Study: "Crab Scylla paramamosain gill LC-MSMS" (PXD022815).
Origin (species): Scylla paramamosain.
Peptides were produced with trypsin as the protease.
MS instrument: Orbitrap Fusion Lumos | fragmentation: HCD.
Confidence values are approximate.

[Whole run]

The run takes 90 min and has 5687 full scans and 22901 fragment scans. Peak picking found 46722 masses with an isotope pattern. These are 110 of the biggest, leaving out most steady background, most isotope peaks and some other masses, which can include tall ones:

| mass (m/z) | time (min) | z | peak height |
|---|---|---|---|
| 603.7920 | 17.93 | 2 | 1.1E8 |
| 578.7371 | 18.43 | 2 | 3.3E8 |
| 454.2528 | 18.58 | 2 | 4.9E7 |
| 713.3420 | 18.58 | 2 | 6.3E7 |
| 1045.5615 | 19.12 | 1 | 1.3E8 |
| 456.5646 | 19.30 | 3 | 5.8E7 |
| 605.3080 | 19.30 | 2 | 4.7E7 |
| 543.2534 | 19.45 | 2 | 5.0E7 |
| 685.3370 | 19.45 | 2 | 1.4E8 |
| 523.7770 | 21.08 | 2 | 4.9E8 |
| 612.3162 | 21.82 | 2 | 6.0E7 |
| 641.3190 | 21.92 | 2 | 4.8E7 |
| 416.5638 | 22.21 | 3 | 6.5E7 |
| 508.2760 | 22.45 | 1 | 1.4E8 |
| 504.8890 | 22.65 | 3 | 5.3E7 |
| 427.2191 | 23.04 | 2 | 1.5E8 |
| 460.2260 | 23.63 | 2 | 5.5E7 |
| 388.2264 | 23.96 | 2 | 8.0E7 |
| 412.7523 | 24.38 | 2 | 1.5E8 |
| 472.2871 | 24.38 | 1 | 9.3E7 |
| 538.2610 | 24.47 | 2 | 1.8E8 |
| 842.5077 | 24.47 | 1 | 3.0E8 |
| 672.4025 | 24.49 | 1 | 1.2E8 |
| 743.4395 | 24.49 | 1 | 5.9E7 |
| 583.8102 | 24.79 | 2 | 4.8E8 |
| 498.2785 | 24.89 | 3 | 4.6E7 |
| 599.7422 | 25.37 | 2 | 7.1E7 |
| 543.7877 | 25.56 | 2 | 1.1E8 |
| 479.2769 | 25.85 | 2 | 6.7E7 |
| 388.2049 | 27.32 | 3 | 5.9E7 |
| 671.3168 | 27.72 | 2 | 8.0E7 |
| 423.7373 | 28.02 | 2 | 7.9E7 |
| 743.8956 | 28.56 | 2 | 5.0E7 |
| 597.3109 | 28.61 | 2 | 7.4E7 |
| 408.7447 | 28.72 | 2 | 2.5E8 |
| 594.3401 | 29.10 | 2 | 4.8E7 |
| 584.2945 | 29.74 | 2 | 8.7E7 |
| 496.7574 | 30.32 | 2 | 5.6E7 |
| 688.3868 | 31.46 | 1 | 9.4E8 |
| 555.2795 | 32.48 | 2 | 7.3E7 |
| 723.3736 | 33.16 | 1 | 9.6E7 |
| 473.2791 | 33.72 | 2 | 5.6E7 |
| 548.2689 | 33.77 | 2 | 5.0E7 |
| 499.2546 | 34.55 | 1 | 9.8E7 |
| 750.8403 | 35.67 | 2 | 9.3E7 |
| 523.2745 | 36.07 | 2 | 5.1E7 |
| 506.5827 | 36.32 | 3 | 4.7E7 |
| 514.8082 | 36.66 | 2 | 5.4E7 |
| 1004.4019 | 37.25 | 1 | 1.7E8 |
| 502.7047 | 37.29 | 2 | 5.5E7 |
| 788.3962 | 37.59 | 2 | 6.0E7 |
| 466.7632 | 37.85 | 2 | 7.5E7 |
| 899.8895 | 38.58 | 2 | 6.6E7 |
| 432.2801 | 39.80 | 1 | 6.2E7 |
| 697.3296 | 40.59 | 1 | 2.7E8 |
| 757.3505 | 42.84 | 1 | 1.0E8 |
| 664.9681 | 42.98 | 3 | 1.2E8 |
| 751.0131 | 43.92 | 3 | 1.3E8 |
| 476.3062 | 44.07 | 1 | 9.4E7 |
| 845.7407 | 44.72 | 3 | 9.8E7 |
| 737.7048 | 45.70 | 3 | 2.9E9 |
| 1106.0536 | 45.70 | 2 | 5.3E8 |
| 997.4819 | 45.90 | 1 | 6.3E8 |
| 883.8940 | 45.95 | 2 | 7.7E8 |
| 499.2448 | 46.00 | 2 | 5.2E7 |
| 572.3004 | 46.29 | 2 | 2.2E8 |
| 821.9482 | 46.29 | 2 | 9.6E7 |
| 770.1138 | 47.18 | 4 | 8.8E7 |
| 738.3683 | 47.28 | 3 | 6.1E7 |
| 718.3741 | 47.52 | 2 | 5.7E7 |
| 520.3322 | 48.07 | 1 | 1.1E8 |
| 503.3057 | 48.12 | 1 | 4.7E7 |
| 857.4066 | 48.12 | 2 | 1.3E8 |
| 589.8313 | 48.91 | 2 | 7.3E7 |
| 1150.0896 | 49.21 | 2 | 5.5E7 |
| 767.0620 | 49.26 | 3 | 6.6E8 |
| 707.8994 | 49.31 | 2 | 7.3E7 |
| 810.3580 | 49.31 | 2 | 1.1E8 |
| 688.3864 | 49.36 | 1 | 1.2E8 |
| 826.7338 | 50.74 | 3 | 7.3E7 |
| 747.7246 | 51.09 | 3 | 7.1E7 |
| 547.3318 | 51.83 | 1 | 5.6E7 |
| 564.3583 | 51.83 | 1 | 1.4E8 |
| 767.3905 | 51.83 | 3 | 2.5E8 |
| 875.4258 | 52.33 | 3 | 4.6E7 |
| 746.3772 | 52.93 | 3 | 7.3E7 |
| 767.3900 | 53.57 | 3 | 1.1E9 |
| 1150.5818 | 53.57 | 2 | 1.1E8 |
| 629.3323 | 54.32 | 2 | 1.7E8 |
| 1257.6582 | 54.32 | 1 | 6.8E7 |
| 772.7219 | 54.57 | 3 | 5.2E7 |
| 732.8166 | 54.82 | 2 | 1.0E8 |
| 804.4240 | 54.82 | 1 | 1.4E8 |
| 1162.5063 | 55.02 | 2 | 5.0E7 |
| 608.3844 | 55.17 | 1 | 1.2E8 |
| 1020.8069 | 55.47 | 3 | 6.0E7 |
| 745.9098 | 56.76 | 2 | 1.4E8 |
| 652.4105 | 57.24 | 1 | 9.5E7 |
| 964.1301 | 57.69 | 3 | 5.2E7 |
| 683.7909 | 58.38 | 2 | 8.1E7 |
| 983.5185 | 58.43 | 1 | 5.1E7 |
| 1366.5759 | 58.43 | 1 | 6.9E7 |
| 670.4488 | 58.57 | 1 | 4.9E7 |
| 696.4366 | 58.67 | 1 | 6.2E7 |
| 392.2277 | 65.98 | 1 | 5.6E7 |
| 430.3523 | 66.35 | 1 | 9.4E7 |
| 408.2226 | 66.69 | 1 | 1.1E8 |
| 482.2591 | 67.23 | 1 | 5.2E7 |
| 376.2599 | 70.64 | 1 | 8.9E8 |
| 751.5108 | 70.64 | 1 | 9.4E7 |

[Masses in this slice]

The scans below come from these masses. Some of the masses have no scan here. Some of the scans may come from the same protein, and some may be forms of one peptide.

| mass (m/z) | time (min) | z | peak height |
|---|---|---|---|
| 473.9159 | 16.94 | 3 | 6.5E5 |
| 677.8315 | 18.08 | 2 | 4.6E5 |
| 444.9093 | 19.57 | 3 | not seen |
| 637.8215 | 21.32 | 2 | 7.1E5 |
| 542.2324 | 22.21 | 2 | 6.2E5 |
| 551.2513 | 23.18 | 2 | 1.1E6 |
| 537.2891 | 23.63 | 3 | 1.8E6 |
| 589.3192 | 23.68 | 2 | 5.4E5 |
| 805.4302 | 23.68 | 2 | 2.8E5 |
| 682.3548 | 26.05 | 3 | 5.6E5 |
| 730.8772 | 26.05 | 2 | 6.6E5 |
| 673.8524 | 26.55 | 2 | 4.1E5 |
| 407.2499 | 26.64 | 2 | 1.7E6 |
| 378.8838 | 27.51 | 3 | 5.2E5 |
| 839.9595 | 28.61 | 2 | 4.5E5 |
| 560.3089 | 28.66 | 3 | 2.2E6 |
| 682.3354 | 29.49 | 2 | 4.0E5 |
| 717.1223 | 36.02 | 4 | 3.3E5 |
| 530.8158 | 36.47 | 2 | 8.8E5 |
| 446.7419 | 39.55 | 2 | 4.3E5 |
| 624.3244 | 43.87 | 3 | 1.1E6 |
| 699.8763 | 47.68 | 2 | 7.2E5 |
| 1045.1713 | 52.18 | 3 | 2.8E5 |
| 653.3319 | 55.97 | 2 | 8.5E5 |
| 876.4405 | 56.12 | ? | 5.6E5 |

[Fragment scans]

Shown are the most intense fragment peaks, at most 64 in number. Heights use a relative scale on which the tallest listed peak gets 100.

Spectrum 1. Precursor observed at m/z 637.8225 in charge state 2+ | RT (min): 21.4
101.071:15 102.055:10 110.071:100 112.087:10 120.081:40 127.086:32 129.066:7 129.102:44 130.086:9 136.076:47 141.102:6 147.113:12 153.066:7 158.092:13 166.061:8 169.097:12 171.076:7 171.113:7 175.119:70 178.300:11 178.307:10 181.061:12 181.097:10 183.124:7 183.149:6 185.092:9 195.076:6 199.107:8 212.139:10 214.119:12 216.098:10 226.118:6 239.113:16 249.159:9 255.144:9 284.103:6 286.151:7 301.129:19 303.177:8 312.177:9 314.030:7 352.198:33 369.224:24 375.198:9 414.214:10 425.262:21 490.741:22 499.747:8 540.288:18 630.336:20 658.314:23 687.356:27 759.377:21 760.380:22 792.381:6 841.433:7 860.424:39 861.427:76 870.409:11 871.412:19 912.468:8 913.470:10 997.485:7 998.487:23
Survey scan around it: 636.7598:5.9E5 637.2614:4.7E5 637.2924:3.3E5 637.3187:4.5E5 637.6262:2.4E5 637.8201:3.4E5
Best hit: IYHTEFNPPR with an M+1 precursor
Chance of being right: 0.99
Competing matches: none close
Ion assignments:
y1 +R 175.119
y3 +PP 369.224
y5 +FN 630.336
y6 +E 759.377
y7 +T 860.424
y8 +H 997.485
b3 +IYH 414.214
y1-NH3 158.092
y2-NH3 255.144
y3-NH3 352.198
a2 249.159
internal HT 239.113
internal YH 301.129
Imm-E 102.055
Imm-H 110.071
Imm-R-NH3 112.087
Imm-F 120.081
Imm-Y 136.076
y6 isotope 760.380
y7 isotope 861.427
y8 isotope 998.487

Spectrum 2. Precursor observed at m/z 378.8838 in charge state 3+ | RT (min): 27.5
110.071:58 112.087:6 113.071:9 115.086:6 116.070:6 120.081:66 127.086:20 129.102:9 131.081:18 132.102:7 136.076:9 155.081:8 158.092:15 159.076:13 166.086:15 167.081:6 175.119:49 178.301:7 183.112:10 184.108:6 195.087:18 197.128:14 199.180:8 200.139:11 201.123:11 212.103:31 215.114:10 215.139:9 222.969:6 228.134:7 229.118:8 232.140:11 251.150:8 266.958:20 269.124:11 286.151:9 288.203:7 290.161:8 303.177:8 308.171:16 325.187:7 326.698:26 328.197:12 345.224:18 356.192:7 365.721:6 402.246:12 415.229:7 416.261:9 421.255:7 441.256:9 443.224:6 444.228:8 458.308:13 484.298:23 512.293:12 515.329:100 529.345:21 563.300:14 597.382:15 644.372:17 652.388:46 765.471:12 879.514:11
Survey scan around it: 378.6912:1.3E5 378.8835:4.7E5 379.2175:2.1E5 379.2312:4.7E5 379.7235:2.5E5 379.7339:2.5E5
Best hit: TGPNLHGLIGR
Chance of being right: 0.99
Competing matches: none close
Ion assignments:
y1 +R 175.119
y2 +G 232.140
y3 +I 345.224
y4 +L 458.308
y5 +G 515.329
y6 +H 652.388
y6++ 326.698
y7 +L 765.471
y8 +N 879.514
b2 +TG 159.076
y1-NH3 158.092
y2-NH3 215.114
y3-NH3 328.197
a2 131.081
a3 228.134
internal GP-CO 127.086
internal GP 155.081
internal PN-CO 184.108
internal HG 195.087
internal PN 212.103
internal LH 251.150
internal GPN 269.124
internal LHG 308.171
internal PNL 325.187
internal LHGL 421.255
Imm-H 110.071
Imm-R-NH3 112.087

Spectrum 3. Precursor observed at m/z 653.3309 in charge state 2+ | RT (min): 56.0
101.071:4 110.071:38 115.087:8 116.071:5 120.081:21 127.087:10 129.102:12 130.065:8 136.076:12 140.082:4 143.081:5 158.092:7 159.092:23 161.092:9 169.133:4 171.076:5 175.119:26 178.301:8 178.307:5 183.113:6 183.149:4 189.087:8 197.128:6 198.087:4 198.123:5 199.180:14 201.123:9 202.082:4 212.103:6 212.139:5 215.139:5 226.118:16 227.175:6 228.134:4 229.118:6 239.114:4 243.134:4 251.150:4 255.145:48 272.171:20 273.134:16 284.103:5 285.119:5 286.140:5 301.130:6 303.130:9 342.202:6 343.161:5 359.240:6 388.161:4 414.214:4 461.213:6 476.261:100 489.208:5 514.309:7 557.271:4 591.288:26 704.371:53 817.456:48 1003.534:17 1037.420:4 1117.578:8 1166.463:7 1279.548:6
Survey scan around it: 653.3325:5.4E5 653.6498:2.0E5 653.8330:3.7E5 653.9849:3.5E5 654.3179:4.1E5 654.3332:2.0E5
Best hit: TSNWLLDGFPR
Chance of being right: 0.99
Competing matches: none close
Ion assignments:
y1 +R 175.119
y2 +P 272.171
y4 +GF 476.261
y5 +D 591.288
y6 +L 704.371
y7 +L 817.456
y8 +W 1003.534
y9 +N 1117.578
b2 +TS 189.087
b3 +N 303.130
b4 +W 489.208
y1-NH3 158.092
y2-NH3 255.145
b2-H2O 171.076
b3-H2O 285.119
a2 161.092
a4 461.213
internal LL-CO 199.180
internal LD-CO 201.123
internal SN 202.082
internal LL 227.175
internal LD 229.118
internal NW-CO 273.134
internal LDG 286.140
internal NW 301.130
internal LLD 342.202
internal SNW 388.161
internal NWL 414.214
Imm-F 120.081
Imm-W 159.092

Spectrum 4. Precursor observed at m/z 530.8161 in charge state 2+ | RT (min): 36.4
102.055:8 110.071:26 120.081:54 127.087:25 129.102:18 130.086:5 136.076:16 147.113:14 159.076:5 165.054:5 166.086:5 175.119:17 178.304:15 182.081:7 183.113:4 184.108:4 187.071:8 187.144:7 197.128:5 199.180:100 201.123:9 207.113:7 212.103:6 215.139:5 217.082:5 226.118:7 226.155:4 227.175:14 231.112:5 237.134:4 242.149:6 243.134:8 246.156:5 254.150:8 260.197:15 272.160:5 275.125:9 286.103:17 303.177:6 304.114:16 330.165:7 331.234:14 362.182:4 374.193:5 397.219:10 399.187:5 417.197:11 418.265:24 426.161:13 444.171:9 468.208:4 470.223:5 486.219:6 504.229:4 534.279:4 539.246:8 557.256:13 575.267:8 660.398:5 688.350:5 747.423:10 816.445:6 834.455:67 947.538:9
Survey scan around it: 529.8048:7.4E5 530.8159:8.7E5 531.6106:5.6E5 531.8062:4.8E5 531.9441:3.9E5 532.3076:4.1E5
Best hit: LISSELSALK
Chance of being right: 0.99
Competing matches: none close
Ion assignments:
y1 +K 147.113
y2 +L 260.197
y3 +A 331.234
y4 +S 418.265
y6 +EL 660.398
y7 +S 747.423
y8 +S 834.455
y9 +I 947.538
b2 +LI 227.175
y1-H2O 129.102
y1-NH3 130.086
y8-H2O 816.445
a2 199.180
internal LSA-H2O 254.150
internal LSA 272.160
internal SSE-H2O 286.103
internal SSE 304.114
internal SEL 330.165
internal ISSE 417.197
Imm-E 102.055

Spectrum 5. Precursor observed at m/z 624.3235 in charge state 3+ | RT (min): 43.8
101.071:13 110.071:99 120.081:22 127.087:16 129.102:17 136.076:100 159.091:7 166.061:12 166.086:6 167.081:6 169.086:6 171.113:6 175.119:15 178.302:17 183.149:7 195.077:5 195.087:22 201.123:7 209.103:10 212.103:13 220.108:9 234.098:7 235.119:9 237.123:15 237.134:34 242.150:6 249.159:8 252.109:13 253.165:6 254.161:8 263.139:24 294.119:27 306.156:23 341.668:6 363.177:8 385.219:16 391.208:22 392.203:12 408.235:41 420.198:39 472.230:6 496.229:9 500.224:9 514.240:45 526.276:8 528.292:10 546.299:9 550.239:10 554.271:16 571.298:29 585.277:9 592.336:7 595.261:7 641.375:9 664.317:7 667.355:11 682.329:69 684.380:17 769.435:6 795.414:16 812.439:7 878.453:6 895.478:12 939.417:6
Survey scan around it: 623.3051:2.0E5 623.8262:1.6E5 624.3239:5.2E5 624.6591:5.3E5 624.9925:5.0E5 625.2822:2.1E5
Best hit: VHK[Carbamyl]YLQTYIPAHGGPF
Chance of being right: 0.90
Competing matches: none close
Ion assignments:
y1 +F 166.086
y2 +P 263.139
y5 +HGG 514.240
y6 +A 585.277
y7 +P 682.329
y7++ 341.668
y8 +I 795.414
b2 +VH 237.134
b3 +K[Carbamyl] 408.235
b4 +Y 571.298
b5 +L 684.380
b6 +Q 812.439
b3-NH3 391.208
b4-NH3 554.271
b5-NH3 667.355
b7-H2O 895.478
internal HG 195.087
internal AH 209.103
internal GGP 212.103
internal LQ 242.150
internal HGG 252.109
internal PAH 306.156
internal PAHG 363.177
internal PAHGG 420.198
internal HK[Carbamyl]Y 472.230
Imm-Q 101.071
Imm-H 110.071
Imm-F 120.081
Imm-Y 136.076

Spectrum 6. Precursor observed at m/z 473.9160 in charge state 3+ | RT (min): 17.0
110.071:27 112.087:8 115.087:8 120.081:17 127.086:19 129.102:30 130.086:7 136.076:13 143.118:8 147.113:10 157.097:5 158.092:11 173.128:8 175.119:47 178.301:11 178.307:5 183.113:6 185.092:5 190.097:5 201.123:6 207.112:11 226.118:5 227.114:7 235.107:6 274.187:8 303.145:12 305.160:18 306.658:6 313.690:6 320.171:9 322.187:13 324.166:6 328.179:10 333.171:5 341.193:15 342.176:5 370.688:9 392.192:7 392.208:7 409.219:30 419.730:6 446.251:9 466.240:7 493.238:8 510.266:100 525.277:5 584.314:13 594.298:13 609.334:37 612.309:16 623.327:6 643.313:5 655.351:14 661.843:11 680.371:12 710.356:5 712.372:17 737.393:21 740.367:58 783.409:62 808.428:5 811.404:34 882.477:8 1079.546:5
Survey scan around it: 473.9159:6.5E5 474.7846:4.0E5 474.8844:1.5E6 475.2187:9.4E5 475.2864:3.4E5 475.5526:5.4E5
Best hit: PSRPSSAGAVTSFR
Chance of being right: 0.99
Competing matches: none close
Ion assignments:
y1 +R 175.119
y2 +F 322.187
y3 +S 409.219
y4 +T 510.266
y5 +V 609.334
y6 +A 680.371
y7 +G 737.393
y8 +A 808.428
y11 +PSS 1079.546
y13++ +SR 661.843
b2 +PS 185.092
b3 +R 341.193
b5 +PS 525.277
b6 +S 612.309
b6++ 306.658
b7++ +A 342.176
b8 +G 740.367
b8++ 370.688
b9 +A 811.404
y1-NH3 158.092
y2-NH3 305.160
y3-NH3 392.192
y4-NH3 493.238
b3-NH3 324.166
b6-H2O 594.298
b7-H2O++ 333.171
a2 157.097
a6 584.314
a8 712.372
a9 783.409
internal VT-CO 173.128
internal VT-H2O 183.113
internal VT 201.123
internal SF-CO 207.112
internal SF 235.107
Imm-R-NH3 112.087
Imm-F 120.081

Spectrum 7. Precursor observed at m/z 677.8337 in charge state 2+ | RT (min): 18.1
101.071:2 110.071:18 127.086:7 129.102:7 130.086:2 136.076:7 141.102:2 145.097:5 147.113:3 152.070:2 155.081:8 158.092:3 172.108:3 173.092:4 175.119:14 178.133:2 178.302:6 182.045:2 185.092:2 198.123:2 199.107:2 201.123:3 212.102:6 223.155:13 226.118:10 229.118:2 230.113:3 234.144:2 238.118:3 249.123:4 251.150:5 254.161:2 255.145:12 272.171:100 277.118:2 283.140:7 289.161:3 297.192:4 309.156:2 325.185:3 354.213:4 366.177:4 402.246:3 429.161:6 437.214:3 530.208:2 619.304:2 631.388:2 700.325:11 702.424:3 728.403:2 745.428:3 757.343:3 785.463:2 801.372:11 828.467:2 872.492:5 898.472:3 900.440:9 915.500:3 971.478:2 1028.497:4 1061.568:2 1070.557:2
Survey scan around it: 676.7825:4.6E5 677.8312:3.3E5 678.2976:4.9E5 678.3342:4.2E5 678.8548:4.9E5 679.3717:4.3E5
Best hit: TAGPGAVTPESDPR
Chance of being right: 0.99
Competing matches: none close
Ion assignments:
y1 +R 175.119
y2 +P 272.171
y6 700.325
y7 +T 801.372
y8 +V 900.440
y9 +A 971.478
y10 +G 1028.497
b2 +TA 173.092
b3 +G 230.113
y1-NH3 158.092
y2-H2O 254.161
y2-NH3 255.145
b2-H2O 155.081
b3-H2O 212.102
b4-H2O 309.156
b5-H2O 366.177
b6-H2O 437.214
a2 145.097
internal TP 199.107
internal VT 201.123
internal AGP 226.118
internal AGPG 283.140
internal PGAV 325.185
internal PESD 429.161

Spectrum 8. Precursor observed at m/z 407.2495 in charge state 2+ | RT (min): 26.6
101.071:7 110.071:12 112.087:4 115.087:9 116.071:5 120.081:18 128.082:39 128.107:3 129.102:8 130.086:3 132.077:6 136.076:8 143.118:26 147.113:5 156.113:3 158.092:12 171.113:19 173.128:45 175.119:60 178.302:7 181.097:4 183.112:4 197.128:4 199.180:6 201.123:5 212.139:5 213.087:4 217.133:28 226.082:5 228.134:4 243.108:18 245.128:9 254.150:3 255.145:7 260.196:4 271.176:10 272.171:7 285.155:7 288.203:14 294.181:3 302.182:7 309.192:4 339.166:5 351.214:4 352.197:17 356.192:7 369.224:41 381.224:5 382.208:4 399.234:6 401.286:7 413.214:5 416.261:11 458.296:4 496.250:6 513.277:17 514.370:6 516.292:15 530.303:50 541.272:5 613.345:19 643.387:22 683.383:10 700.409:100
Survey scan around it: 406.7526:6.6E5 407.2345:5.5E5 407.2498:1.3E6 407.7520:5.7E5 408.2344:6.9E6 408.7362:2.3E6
Best hit: LGLNQLR
Chance of being right: 0.99
Competing matches: none close
Ion assignments:
y1 +R 175.119
y2 +L 288.203
y3 +Q 416.261
y4 +N 530.303
y5 +L 643.387
y6 +G 700.409
b2 +LG 171.113
y1-NH3 158.092
y2-NH3 271.176
y3-NH3 399.234
y4-NH3 513.277
y6-NH3 683.383
a2 143.118
internal LN 228.134
internal NQ 243.108
internal GLN 285.155
internal LNQ 356.192
internal GLNQ 413.214
Imm-Q 101.071
Imm-R-NH3 112.087

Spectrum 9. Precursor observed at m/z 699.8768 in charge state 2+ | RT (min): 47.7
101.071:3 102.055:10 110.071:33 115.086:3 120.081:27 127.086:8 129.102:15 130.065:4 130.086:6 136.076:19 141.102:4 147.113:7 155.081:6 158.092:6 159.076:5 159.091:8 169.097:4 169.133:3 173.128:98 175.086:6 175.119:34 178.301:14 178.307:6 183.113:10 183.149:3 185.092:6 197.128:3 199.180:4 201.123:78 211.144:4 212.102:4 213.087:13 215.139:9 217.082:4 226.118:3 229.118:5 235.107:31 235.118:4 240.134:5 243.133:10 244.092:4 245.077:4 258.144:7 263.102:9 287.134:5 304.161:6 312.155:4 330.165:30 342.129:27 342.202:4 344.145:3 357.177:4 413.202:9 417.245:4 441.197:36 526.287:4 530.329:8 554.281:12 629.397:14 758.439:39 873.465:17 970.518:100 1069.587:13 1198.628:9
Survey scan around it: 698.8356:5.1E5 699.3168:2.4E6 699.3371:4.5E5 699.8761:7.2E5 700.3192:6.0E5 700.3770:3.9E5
Best hit: SLEVPDEVIIER
Chance of being right: 0.99
Competing matches: none close
Ion assignments:
y1 +R 175.119
y2 +E 304.161
y3 +I 417.245
y4 +I 530.329
y5 +V 629.397
y6 +E 758.439
y7 +D 873.465
y8 +P 970.518
y9 +V 1069.587
y10 +E 1198.628
b2 +SL 201.123
b3 +E 330.165
b5 +VP 526.287
y1-NH3 158.092
y2-NH3 287.134
b2-H2O 183.113
b3-H2O 312.155
a2 173.128
internal VP-CO 169.133
internal PD-CO 185.092
internal VP 197.128
internal PD 213.087
internal LE-CO 215.139
internal DE-CO 217.082
internal EV 229.118
internal LE 243.133
internal DE 245.077
internal PDE 342.129
internal LEV 342.202
internal DEV 344.145
internal EVPD 441.197
internal PDEVI 554.281
Imm-E 102.055

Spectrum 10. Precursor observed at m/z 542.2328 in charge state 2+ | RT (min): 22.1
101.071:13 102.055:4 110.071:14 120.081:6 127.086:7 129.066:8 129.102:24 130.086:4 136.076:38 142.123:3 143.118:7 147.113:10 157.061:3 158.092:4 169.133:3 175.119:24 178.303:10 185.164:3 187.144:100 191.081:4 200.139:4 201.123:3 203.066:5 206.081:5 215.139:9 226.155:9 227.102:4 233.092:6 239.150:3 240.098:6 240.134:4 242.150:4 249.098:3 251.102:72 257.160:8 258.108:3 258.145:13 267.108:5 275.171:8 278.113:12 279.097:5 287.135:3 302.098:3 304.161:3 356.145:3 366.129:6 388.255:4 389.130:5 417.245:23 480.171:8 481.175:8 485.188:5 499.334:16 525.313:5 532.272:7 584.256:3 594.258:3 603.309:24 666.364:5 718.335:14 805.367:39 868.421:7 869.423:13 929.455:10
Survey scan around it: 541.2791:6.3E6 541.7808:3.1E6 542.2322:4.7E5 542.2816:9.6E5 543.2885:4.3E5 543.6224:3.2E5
Best hit: DYSDADLER
Chance of being right: 0.99
Competing matches: none close
Ion assignments:
y1 +R 175.119
y2 +E 304.161
y3 +L 417.245
y4 +D 532.272
y5 +A 603.309
y6 +D 718.335
y7 +S 805.367
b2 +DY 279.097
b3 +S 366.129
y1-NH3 158.092
y2-NH3 287.135
a2 251.102
internal DAD 302.098
internal SDAD 389.130
Imm-E 102.055
Imm-Y 136.076

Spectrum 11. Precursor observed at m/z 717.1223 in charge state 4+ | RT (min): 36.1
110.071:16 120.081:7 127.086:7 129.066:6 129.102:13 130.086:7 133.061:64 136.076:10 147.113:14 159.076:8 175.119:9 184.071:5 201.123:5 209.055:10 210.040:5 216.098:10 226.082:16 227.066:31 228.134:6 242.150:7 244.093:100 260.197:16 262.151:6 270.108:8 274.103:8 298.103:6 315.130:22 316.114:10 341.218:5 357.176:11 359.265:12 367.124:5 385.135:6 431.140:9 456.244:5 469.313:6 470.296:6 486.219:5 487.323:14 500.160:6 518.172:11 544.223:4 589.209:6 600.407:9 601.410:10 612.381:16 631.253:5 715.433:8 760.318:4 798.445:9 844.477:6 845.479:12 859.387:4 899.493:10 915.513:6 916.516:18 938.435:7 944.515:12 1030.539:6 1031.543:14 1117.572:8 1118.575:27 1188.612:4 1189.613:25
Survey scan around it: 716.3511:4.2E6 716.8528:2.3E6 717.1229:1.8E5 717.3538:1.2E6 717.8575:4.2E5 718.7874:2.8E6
Best hit: IYHTEFNPPRVPGKDDVTGEPLVQR with an M+1 precursor
Chance of being right: 0.60
Competing matches: something unlisted (prob. 0.40)
Ion assignments:
y1 +R 175.119
y5 612.381
y7 +GE 798.445
y8 +T 899.493
Imm-H 110.071
Imm-F 120.081
Imm-Y 136.076

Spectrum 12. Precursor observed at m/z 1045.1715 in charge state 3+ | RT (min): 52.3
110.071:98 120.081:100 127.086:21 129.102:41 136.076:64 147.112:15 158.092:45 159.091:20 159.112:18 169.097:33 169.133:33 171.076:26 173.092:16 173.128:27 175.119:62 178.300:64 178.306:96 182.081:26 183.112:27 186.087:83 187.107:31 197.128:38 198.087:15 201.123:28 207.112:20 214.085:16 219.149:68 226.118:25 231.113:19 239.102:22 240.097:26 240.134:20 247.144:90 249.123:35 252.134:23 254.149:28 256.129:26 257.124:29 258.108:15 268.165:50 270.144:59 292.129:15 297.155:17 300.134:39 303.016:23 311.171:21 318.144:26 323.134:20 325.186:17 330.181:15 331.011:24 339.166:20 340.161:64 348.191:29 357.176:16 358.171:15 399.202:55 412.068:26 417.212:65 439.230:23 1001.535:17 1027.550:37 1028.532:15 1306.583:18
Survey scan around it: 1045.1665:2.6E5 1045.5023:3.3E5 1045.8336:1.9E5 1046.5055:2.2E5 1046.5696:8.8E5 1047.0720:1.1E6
Best hit: no peptide assigned

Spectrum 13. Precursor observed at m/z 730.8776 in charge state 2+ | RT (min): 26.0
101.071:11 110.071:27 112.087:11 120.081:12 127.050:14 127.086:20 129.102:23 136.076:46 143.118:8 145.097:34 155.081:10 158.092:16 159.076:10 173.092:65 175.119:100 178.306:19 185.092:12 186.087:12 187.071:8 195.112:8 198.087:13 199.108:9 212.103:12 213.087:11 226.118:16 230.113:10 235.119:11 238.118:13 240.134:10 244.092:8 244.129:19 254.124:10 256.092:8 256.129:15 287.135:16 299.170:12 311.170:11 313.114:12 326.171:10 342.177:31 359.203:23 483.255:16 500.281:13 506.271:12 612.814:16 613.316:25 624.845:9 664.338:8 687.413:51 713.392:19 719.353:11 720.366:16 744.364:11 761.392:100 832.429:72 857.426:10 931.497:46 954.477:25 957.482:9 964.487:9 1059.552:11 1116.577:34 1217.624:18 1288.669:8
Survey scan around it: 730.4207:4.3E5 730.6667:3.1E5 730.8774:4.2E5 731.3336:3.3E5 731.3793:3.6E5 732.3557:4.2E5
Best hit: TAATGQVAPGTFPSR
Chance of being right: 0.99
Competing matches: none close
Ion assignments:
y1 +R 175.119
y3 +PS 359.203
y4 +F 506.271
y6 +GT 664.338
y7 +P 761.392
y8 +A 832.429
y9 +V 931.497
y10 +Q 1059.552
y11 +G 1116.577
y12 +T 1217.624
y13 +A 1288.669
b2 +TA 173.092
b3 +A 244.129
y1-NH3 158.092
y3-NH3 342.177
y7-NH3 744.364
b2-H2O 155.081
b3-H2O 226.118
a2 145.097
internal TG 159.076
internal PS 185.092
internal GQ 186.087
internal ATG-H2O 212.103
internal ATG 230.113
internal PGT-H2O 238.118
internal PGT 256.129
internal TGQ 287.135
internal QVA 299.170
Imm-Q 101.071
Imm-R-NH3 112.087
Imm-F 120.081

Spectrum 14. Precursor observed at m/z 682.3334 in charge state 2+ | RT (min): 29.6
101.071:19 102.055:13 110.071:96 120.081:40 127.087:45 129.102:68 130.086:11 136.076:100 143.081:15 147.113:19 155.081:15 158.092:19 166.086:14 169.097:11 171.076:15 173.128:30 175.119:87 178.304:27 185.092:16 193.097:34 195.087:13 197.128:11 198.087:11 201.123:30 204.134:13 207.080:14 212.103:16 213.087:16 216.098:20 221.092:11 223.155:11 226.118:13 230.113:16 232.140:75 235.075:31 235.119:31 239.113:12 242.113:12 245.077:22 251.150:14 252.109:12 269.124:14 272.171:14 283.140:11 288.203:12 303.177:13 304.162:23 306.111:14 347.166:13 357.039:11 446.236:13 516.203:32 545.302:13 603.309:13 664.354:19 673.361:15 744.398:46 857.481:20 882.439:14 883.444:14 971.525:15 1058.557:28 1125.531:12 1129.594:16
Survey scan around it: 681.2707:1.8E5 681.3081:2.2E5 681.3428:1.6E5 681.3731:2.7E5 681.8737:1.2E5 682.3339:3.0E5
Best hit: M[Oxidation]SASNLAQVVDGR
Chance of being right: 0.99
Competing matches: none close
Ion assignments:
y1 +R 175.119
y2 +G 232.140
y3 +D 347.166
y4 +V 446.236
y5 +V 545.302
y6 +Q 673.361
y7 +A 744.398
y8 +L 857.481
y9 +N 971.525
y10 +S 1058.557
y11 +A 1129.594
b2 +M[Oxidation]S 235.075
b3 +A 306.111
y1-NH3 158.092
b2-CH4SO 171.076
b3-CH4SO 242.113
a2 207.080
Imm-Q 101.071

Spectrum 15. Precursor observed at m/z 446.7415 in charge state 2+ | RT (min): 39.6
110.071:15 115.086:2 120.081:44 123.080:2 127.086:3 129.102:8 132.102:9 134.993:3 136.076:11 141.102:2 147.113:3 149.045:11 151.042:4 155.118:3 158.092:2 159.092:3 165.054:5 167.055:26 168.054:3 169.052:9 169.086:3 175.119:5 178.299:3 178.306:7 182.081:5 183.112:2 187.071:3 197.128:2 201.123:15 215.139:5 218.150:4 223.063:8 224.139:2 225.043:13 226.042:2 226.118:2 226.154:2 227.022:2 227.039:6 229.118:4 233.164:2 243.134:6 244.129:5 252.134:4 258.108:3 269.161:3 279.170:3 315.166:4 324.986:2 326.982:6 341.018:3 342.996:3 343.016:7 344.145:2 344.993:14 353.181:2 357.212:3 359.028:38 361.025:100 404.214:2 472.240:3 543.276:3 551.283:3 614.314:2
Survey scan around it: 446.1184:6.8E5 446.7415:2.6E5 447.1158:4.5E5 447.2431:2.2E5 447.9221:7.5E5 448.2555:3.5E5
Best hit: DLLFGEAK
Chance of being right: 0.65
Competing matches: something unlisted (prob. 0.35)
Ion assignments:
y1 +K 147.113
y2 +A 218.150
y4 +GE 404.214
y5 +F 551.283
b2 +DL 229.118
y1-H2O 129.102
a2 201.123
Imm-F 120.081

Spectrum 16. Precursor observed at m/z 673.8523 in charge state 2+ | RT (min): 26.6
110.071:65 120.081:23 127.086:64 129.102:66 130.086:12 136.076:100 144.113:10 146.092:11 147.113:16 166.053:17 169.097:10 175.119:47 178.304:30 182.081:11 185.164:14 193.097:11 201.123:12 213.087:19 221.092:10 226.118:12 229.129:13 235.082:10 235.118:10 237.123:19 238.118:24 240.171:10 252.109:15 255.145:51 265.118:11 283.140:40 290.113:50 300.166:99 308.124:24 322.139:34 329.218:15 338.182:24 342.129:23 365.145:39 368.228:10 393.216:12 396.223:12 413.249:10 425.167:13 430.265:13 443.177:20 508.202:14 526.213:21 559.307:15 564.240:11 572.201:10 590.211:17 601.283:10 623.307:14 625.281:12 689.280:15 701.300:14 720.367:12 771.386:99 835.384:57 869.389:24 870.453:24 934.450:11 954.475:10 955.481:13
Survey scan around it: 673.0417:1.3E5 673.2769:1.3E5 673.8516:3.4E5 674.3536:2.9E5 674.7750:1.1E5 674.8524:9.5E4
Best hit: AGK[Carbamyl]LVPDETM[Oxidation]VK
Chance of being right: 0.90
Competing matches: none close
Ion assignments:
y1 +K 147.113
y3 +M[Oxidation]V 393.216
y5 +ET 623.307
y7 +PD 835.384
y8 +V 934.450
b3 +AGK[Carbamyl] 300.166
b4 +L 413.249
y1-H2O 129.102
y1-NH3 130.086
y3-CH4SO 329.218
y4-CH4SO 430.265
y5-CH4SO 559.307
y7-CH4SO 771.386
y8-CH4SO 870.453
b3-NH3 283.140
b4-NH3 396.223

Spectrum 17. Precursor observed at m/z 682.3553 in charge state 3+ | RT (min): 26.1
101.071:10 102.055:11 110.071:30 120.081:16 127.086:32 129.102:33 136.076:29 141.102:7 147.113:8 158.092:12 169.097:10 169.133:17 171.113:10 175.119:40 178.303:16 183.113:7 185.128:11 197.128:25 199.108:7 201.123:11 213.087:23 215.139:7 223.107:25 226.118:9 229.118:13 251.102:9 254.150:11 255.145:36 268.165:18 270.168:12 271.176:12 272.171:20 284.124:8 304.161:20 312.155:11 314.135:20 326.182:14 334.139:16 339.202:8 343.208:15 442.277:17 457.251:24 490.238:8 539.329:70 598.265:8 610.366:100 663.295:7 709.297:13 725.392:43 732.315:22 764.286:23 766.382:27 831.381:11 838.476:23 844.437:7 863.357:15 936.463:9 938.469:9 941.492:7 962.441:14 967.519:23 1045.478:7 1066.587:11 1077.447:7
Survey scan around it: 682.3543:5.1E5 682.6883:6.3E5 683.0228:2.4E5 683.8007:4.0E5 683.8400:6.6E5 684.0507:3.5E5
Best hit: VK[Carbamyl]NNGHSAQVEIDAPVAPR
Chance of being right: 0.70
Competing matches: [Carbamyl]-VKNNGHSAQVEIDAPVAPR (prob. 0.20)
Ion assignments for the leading candidate:
y1 +R 175.119
y2 +P 272.171
y3 +A 343.208
y4 +V 442.277
y5 +P 539.329
y5++ 270.168
y6 +A 610.366
y7 +D 725.392
y8 +I 838.476
y9 +E 967.519
y10 +V 1066.587
b2 +VK[Carbamyl] 271.176
b9++ 490.238
y1-NH3 158.092
y2-NH3 255.145
y3-NH3 326.182
b2-NH3 254.150
b2-H2O++ 127.086
b9-NH3 962.441
internal AP-CO 141.102
internal AP 169.097
internal PV-CO 169.133
internal VA 171.113
internal PV 197.128
internal VE-CO 201.123
internal VE 229.118
internal APV 268.165
internal DAP 284.124
internal APVA 339.202
Imm-Q 101.071
Imm-E 102.055
Imm-H 110.071

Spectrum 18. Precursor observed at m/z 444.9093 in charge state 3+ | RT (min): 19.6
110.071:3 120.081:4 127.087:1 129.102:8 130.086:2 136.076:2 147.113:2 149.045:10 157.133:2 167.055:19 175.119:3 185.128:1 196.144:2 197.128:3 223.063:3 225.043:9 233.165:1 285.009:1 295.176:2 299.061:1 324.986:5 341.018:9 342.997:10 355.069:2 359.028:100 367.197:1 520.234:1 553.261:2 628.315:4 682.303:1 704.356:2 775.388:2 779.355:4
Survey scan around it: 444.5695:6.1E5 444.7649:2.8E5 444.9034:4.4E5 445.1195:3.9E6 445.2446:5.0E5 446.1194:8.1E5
Best hit: QLALKPEGEGYK
Chance of being right: 0.90
Competing matches: none close
Ion assignments:
y1 +K 147.113
y3 +GY 367.197
y5 +GE 553.261
y6 +E 682.303
y7 +P 779.355
y1-H2O 129.102
y1-NH3 130.086
b3-H2O 295.176
Imm-Y 136.076

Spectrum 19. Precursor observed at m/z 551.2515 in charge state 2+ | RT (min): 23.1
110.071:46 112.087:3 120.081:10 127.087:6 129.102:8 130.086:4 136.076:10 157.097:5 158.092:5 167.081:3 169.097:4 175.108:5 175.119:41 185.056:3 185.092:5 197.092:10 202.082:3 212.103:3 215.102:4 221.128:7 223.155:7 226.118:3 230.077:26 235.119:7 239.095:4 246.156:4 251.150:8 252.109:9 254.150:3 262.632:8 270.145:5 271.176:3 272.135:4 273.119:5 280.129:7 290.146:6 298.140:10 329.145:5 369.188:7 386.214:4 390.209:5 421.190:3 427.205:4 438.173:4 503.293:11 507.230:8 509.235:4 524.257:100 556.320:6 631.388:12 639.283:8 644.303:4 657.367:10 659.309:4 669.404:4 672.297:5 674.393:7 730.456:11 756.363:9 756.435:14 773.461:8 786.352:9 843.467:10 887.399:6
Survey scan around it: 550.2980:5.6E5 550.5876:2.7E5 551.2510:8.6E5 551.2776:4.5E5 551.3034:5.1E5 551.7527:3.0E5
Best hit: [Acetyl]-ATTFDPHDR
Chance of being right: 0.99
Competing matches: none close
Ion assignments:
y1 +R 175.119
y2 +D 290.146
y3 +H 427.205
y4 +P 524.257
y4++ 262.632
y5 +D 639.283
y6 +F 786.352
y7 +T 887.399
b2 +[Acetyl]-AT 215.102
y1-NH3 158.092
y2-H2O 272.135
y2-NH3 273.119
y4-NH3 507.230
b2-H2O 197.092
b3-H2O 298.140
internal PH 235.119
Imm-H 110.071
Imm-R-NH3 112.087
Imm-F 120.081

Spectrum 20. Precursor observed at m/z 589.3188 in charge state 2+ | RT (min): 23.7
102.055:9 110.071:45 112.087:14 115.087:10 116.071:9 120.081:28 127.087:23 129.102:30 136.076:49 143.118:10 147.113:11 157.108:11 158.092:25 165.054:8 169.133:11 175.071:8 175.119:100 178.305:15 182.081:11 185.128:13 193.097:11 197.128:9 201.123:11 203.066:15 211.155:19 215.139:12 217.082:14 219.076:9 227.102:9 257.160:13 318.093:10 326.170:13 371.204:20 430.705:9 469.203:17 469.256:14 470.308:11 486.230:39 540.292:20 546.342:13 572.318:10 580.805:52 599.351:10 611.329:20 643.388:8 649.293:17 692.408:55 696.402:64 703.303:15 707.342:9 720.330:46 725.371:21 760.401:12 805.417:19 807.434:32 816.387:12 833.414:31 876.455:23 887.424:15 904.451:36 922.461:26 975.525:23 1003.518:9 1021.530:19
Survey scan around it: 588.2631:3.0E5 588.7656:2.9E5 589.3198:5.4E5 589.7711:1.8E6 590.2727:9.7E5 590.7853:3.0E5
Best hit: RVDDYALAVR
Chance of being right: 0.99
Competing matches: none close
Ion assignments:
y1 +R 175.119
y6 692.408
y7 +D 807.434
y8 +D 922.461
y9 +V 1021.530
b3 +RVD 371.204
b4 +D 486.230
b5 +Y 649.293
b6 +A 720.330
b7 +L 833.414
b8 +A 904.451
b9 +V 1003.518
y1-H2O 157.108
y1-NH3 158.092
y2-NH3 257.160
b4-NH3 469.203
b6-NH3 703.303
b7-NH3 816.387
b8-NH3 887.424
a7 805.417
a8 876.455
a9 975.525
parent-NH3++ 580.805
internal AL 185.128
Imm-R-NH3 112.087
Imm-Y 136.076

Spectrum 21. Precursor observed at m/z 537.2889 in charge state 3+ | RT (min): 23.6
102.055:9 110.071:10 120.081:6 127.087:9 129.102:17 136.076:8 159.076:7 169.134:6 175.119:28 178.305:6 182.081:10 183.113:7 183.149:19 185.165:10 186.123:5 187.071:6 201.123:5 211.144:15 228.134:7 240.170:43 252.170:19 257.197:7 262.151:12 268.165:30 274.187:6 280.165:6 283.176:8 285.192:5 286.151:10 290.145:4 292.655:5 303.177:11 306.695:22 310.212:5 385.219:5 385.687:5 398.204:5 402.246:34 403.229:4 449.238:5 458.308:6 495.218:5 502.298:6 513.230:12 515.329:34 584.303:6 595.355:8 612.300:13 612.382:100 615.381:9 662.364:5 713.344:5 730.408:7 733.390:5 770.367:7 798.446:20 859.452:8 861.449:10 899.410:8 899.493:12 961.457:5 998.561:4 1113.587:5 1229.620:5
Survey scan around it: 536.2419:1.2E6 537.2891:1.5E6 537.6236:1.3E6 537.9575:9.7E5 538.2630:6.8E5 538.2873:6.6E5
Best hit: VPGKDDVTGEPLVQR
Chance of being right: 0.99
Competing matches: none close
Ion assignments:
y1 +R 175.119
y2 +Q 303.177
y3 +V 402.246
y4 +L 515.329
y5 +P 612.382
y5++ 306.695
y7 +GE 798.446
y8 +T 899.493
y9 +V 998.561
y10 +D 1113.587
b6 612.300
y2-NH3 286.151
y3-NH3 385.219
y5-NH3 595.355
b4-NH3++ 183.113
a2 169.134
a6 584.303
internal TG 159.076
internal PL-CO 183.149
internal GK 186.123
internal GE 187.071
internal VT 201.123
internal PL 211.144
internal VQ 228.134
internal PGK 283.176
internal PLV 310.212
internal PGKD 398.204
internal PGKDD 513.230
Imm-E 102.055

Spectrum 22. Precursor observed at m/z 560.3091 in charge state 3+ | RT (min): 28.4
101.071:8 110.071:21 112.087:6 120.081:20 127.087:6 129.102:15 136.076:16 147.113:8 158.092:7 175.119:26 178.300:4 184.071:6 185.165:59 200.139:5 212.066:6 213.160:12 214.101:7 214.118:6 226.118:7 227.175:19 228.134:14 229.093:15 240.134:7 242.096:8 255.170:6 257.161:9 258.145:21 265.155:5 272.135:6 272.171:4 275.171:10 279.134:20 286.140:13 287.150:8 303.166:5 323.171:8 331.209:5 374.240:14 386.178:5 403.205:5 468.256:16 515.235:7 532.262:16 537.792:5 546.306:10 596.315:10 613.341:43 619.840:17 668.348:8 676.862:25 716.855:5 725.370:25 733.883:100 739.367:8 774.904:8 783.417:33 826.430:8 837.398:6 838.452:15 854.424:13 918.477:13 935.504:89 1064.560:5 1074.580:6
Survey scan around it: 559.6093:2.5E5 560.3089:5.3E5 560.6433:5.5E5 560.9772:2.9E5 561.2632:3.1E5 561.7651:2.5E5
Best hit: IVNNFRPPQPLNNR
Chance of being right: 0.99
Competing matches: none close
Ion assignments:
y1 +R 175.119
y3 +NN 403.205
y5 +PL 613.341
y7 +PQ 838.452
y8 +P 935.504
y8++ 468.256
y9++ +R 546.306
y10++ +F 619.840
y11++ +N 676.862
y12++ +N 733.883
y13++ +V 783.417
b2 +IV 213.160
y1-NH3 158.092
y2-NH3 272.135
y3-NH3 386.178
y5-NH3 596.315
y8-NH3 918.477
y9-NH3 1074.580
y9-NH3++ 537.792
y11-NH3++ 668.348
y12-NH3++ 725.370
y13-NH3++ 774.904
a2 185.165
internal LN-CO 200.139
internal VN 214.118
internal PQ 226.118
internal LN 228.134
internal NN 229.093
internal PPQ 323.171
internal NNFR 532.262
Imm-Q 101.071
Imm-R-NH3 112.087
Imm-F 120.081

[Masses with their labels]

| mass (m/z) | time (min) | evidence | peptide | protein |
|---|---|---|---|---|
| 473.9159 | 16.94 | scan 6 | PSRPSSAGAVTSFR | Uncharacterized protein (A0AAW0SL51) |
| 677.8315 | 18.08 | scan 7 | TAGPGAVTPESDPR | Uncharacterized protein (A0AAW0SL51) |
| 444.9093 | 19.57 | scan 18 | QLALKPEGEGYK | Peptidyl-prolyl cis-trans isomerase (A0AAW0SYE8) |
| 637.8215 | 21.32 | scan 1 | IYHTEFNPPR with an M+1 precursor | GTP:AMP phosphotransferase, mitochondrial (A0AAW0U9M2) |
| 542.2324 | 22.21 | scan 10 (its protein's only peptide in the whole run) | DYSDADLER | Mesoderm development candidate 2 (A0AAW0UB81) (rests on one peptide) |
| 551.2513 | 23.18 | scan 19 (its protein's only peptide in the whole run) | [Acetyl]-ATTFDPHDR | Adapter molecule Crk (A0AAW0SWB9) (rests on one peptide) |
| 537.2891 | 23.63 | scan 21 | VPGKDDVTGEPLVQR | GTP:AMP phosphotransferase, mitochondrial (A0AAW0U9M2) |
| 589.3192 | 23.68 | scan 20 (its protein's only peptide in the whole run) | RVDDYALAVR | Cytochrome c oxidase subunit 5A, mitochondrial (A0AAW0UPW0) (rests on one peptide) |
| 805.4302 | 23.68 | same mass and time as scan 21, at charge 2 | VPGKDDVTGEPLVQR | GTP:AMP phosphotransferase, mitochondrial (A0AAW0U9M2) |
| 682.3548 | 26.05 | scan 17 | VK[Carbamyl]NNGHSAQVEIDAPVAPR (site uncertain) | Carbonic anhydrase (A0AAW0TB33) |
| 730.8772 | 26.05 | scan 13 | TAATGQVAPGTFPSR | a variant or close relative of Uncharacterized protein (A0AAW0SL51) |
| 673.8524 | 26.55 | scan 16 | AGK[Carbamyl]LVPDETM[Oxidation]VK | GTP:AMP phosphotransferase, mitochondrial (A0AAW0U9M2) |
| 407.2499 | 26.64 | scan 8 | LGLNQLR | ADP-ribosylation factor (A0AAW0UC75) |
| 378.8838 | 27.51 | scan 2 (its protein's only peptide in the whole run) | TGPNLHGLIGR | Cytochrome c domain-containing protein (A0AAW0TSK0) (rests on one peptide) |
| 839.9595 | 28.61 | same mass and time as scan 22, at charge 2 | IVNNFRPPQPLNNR | Carbonic anhydrase (A0AAW0TB33) |
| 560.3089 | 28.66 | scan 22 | IVNNFRPPQPLNNR | Carbonic anhydrase (A0AAW0TB33) |
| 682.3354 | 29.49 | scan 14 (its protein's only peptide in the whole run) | M[Oxidation]SASNLAQVVDGR | CRAL-TRIO domain-containing protein (A0AAW0TC32) (rests on one peptide) |
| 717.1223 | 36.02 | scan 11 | IYHTEFNPPRVPGKDDVTGEPLVQR with an M+1 precursor (uncertain) | GTP:AMP phosphotransferase, mitochondrial (A0AAW0U9M2), if the peptide is right |
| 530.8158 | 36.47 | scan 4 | LISSELSALK | GTP:AMP phosphotransferase, mitochondrial (A0AAW0U9M2) |
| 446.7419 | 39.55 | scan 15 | DLLFGEAK (uncertain) | Antilipopolysaccharide factor 2 (E7CN59), if the peptide is right |
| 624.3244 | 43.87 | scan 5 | VHK[Carbamyl]YLQTYIPAHGGPF | GTP:AMP phosphotransferase, mitochondrial (A0AAW0U9M2) |
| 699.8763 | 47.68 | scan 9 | SLEVPDEVIIER | GTP:AMP phosphotransferase, mitochondrial (A0AAW0U9M2) |
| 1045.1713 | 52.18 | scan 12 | unassigned | - |
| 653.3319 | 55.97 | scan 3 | TSNWLLDGFPR | GTP:AMP phosphotransferase, mitochondrial (A0AAW0U9M2) |
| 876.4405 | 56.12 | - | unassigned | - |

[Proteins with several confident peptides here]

- Scans 1, 3, 4, 5, 9, 16 and 21: 7 peptides of GTP:AMP phosphotransferase, mitochondrial (O3P69_005026, A0AAW0U9M2). These scans cover residues 277-309, 328-339, 352-376 and 423-438 of its 438 residues. Scan 11 may belong here too.
- Scans 6, 7 and 13: 3 peptides of Uncharacterized protein (O3P69_008686, A0AAW0SL51) or of its close relatives.
- Scans 17 and 22: 2 peptides of Carbonic anhydrase (O3P69_014274, A0AAW0TB33). These scans cover residues 81-99 and 260-273 of its 308 residues.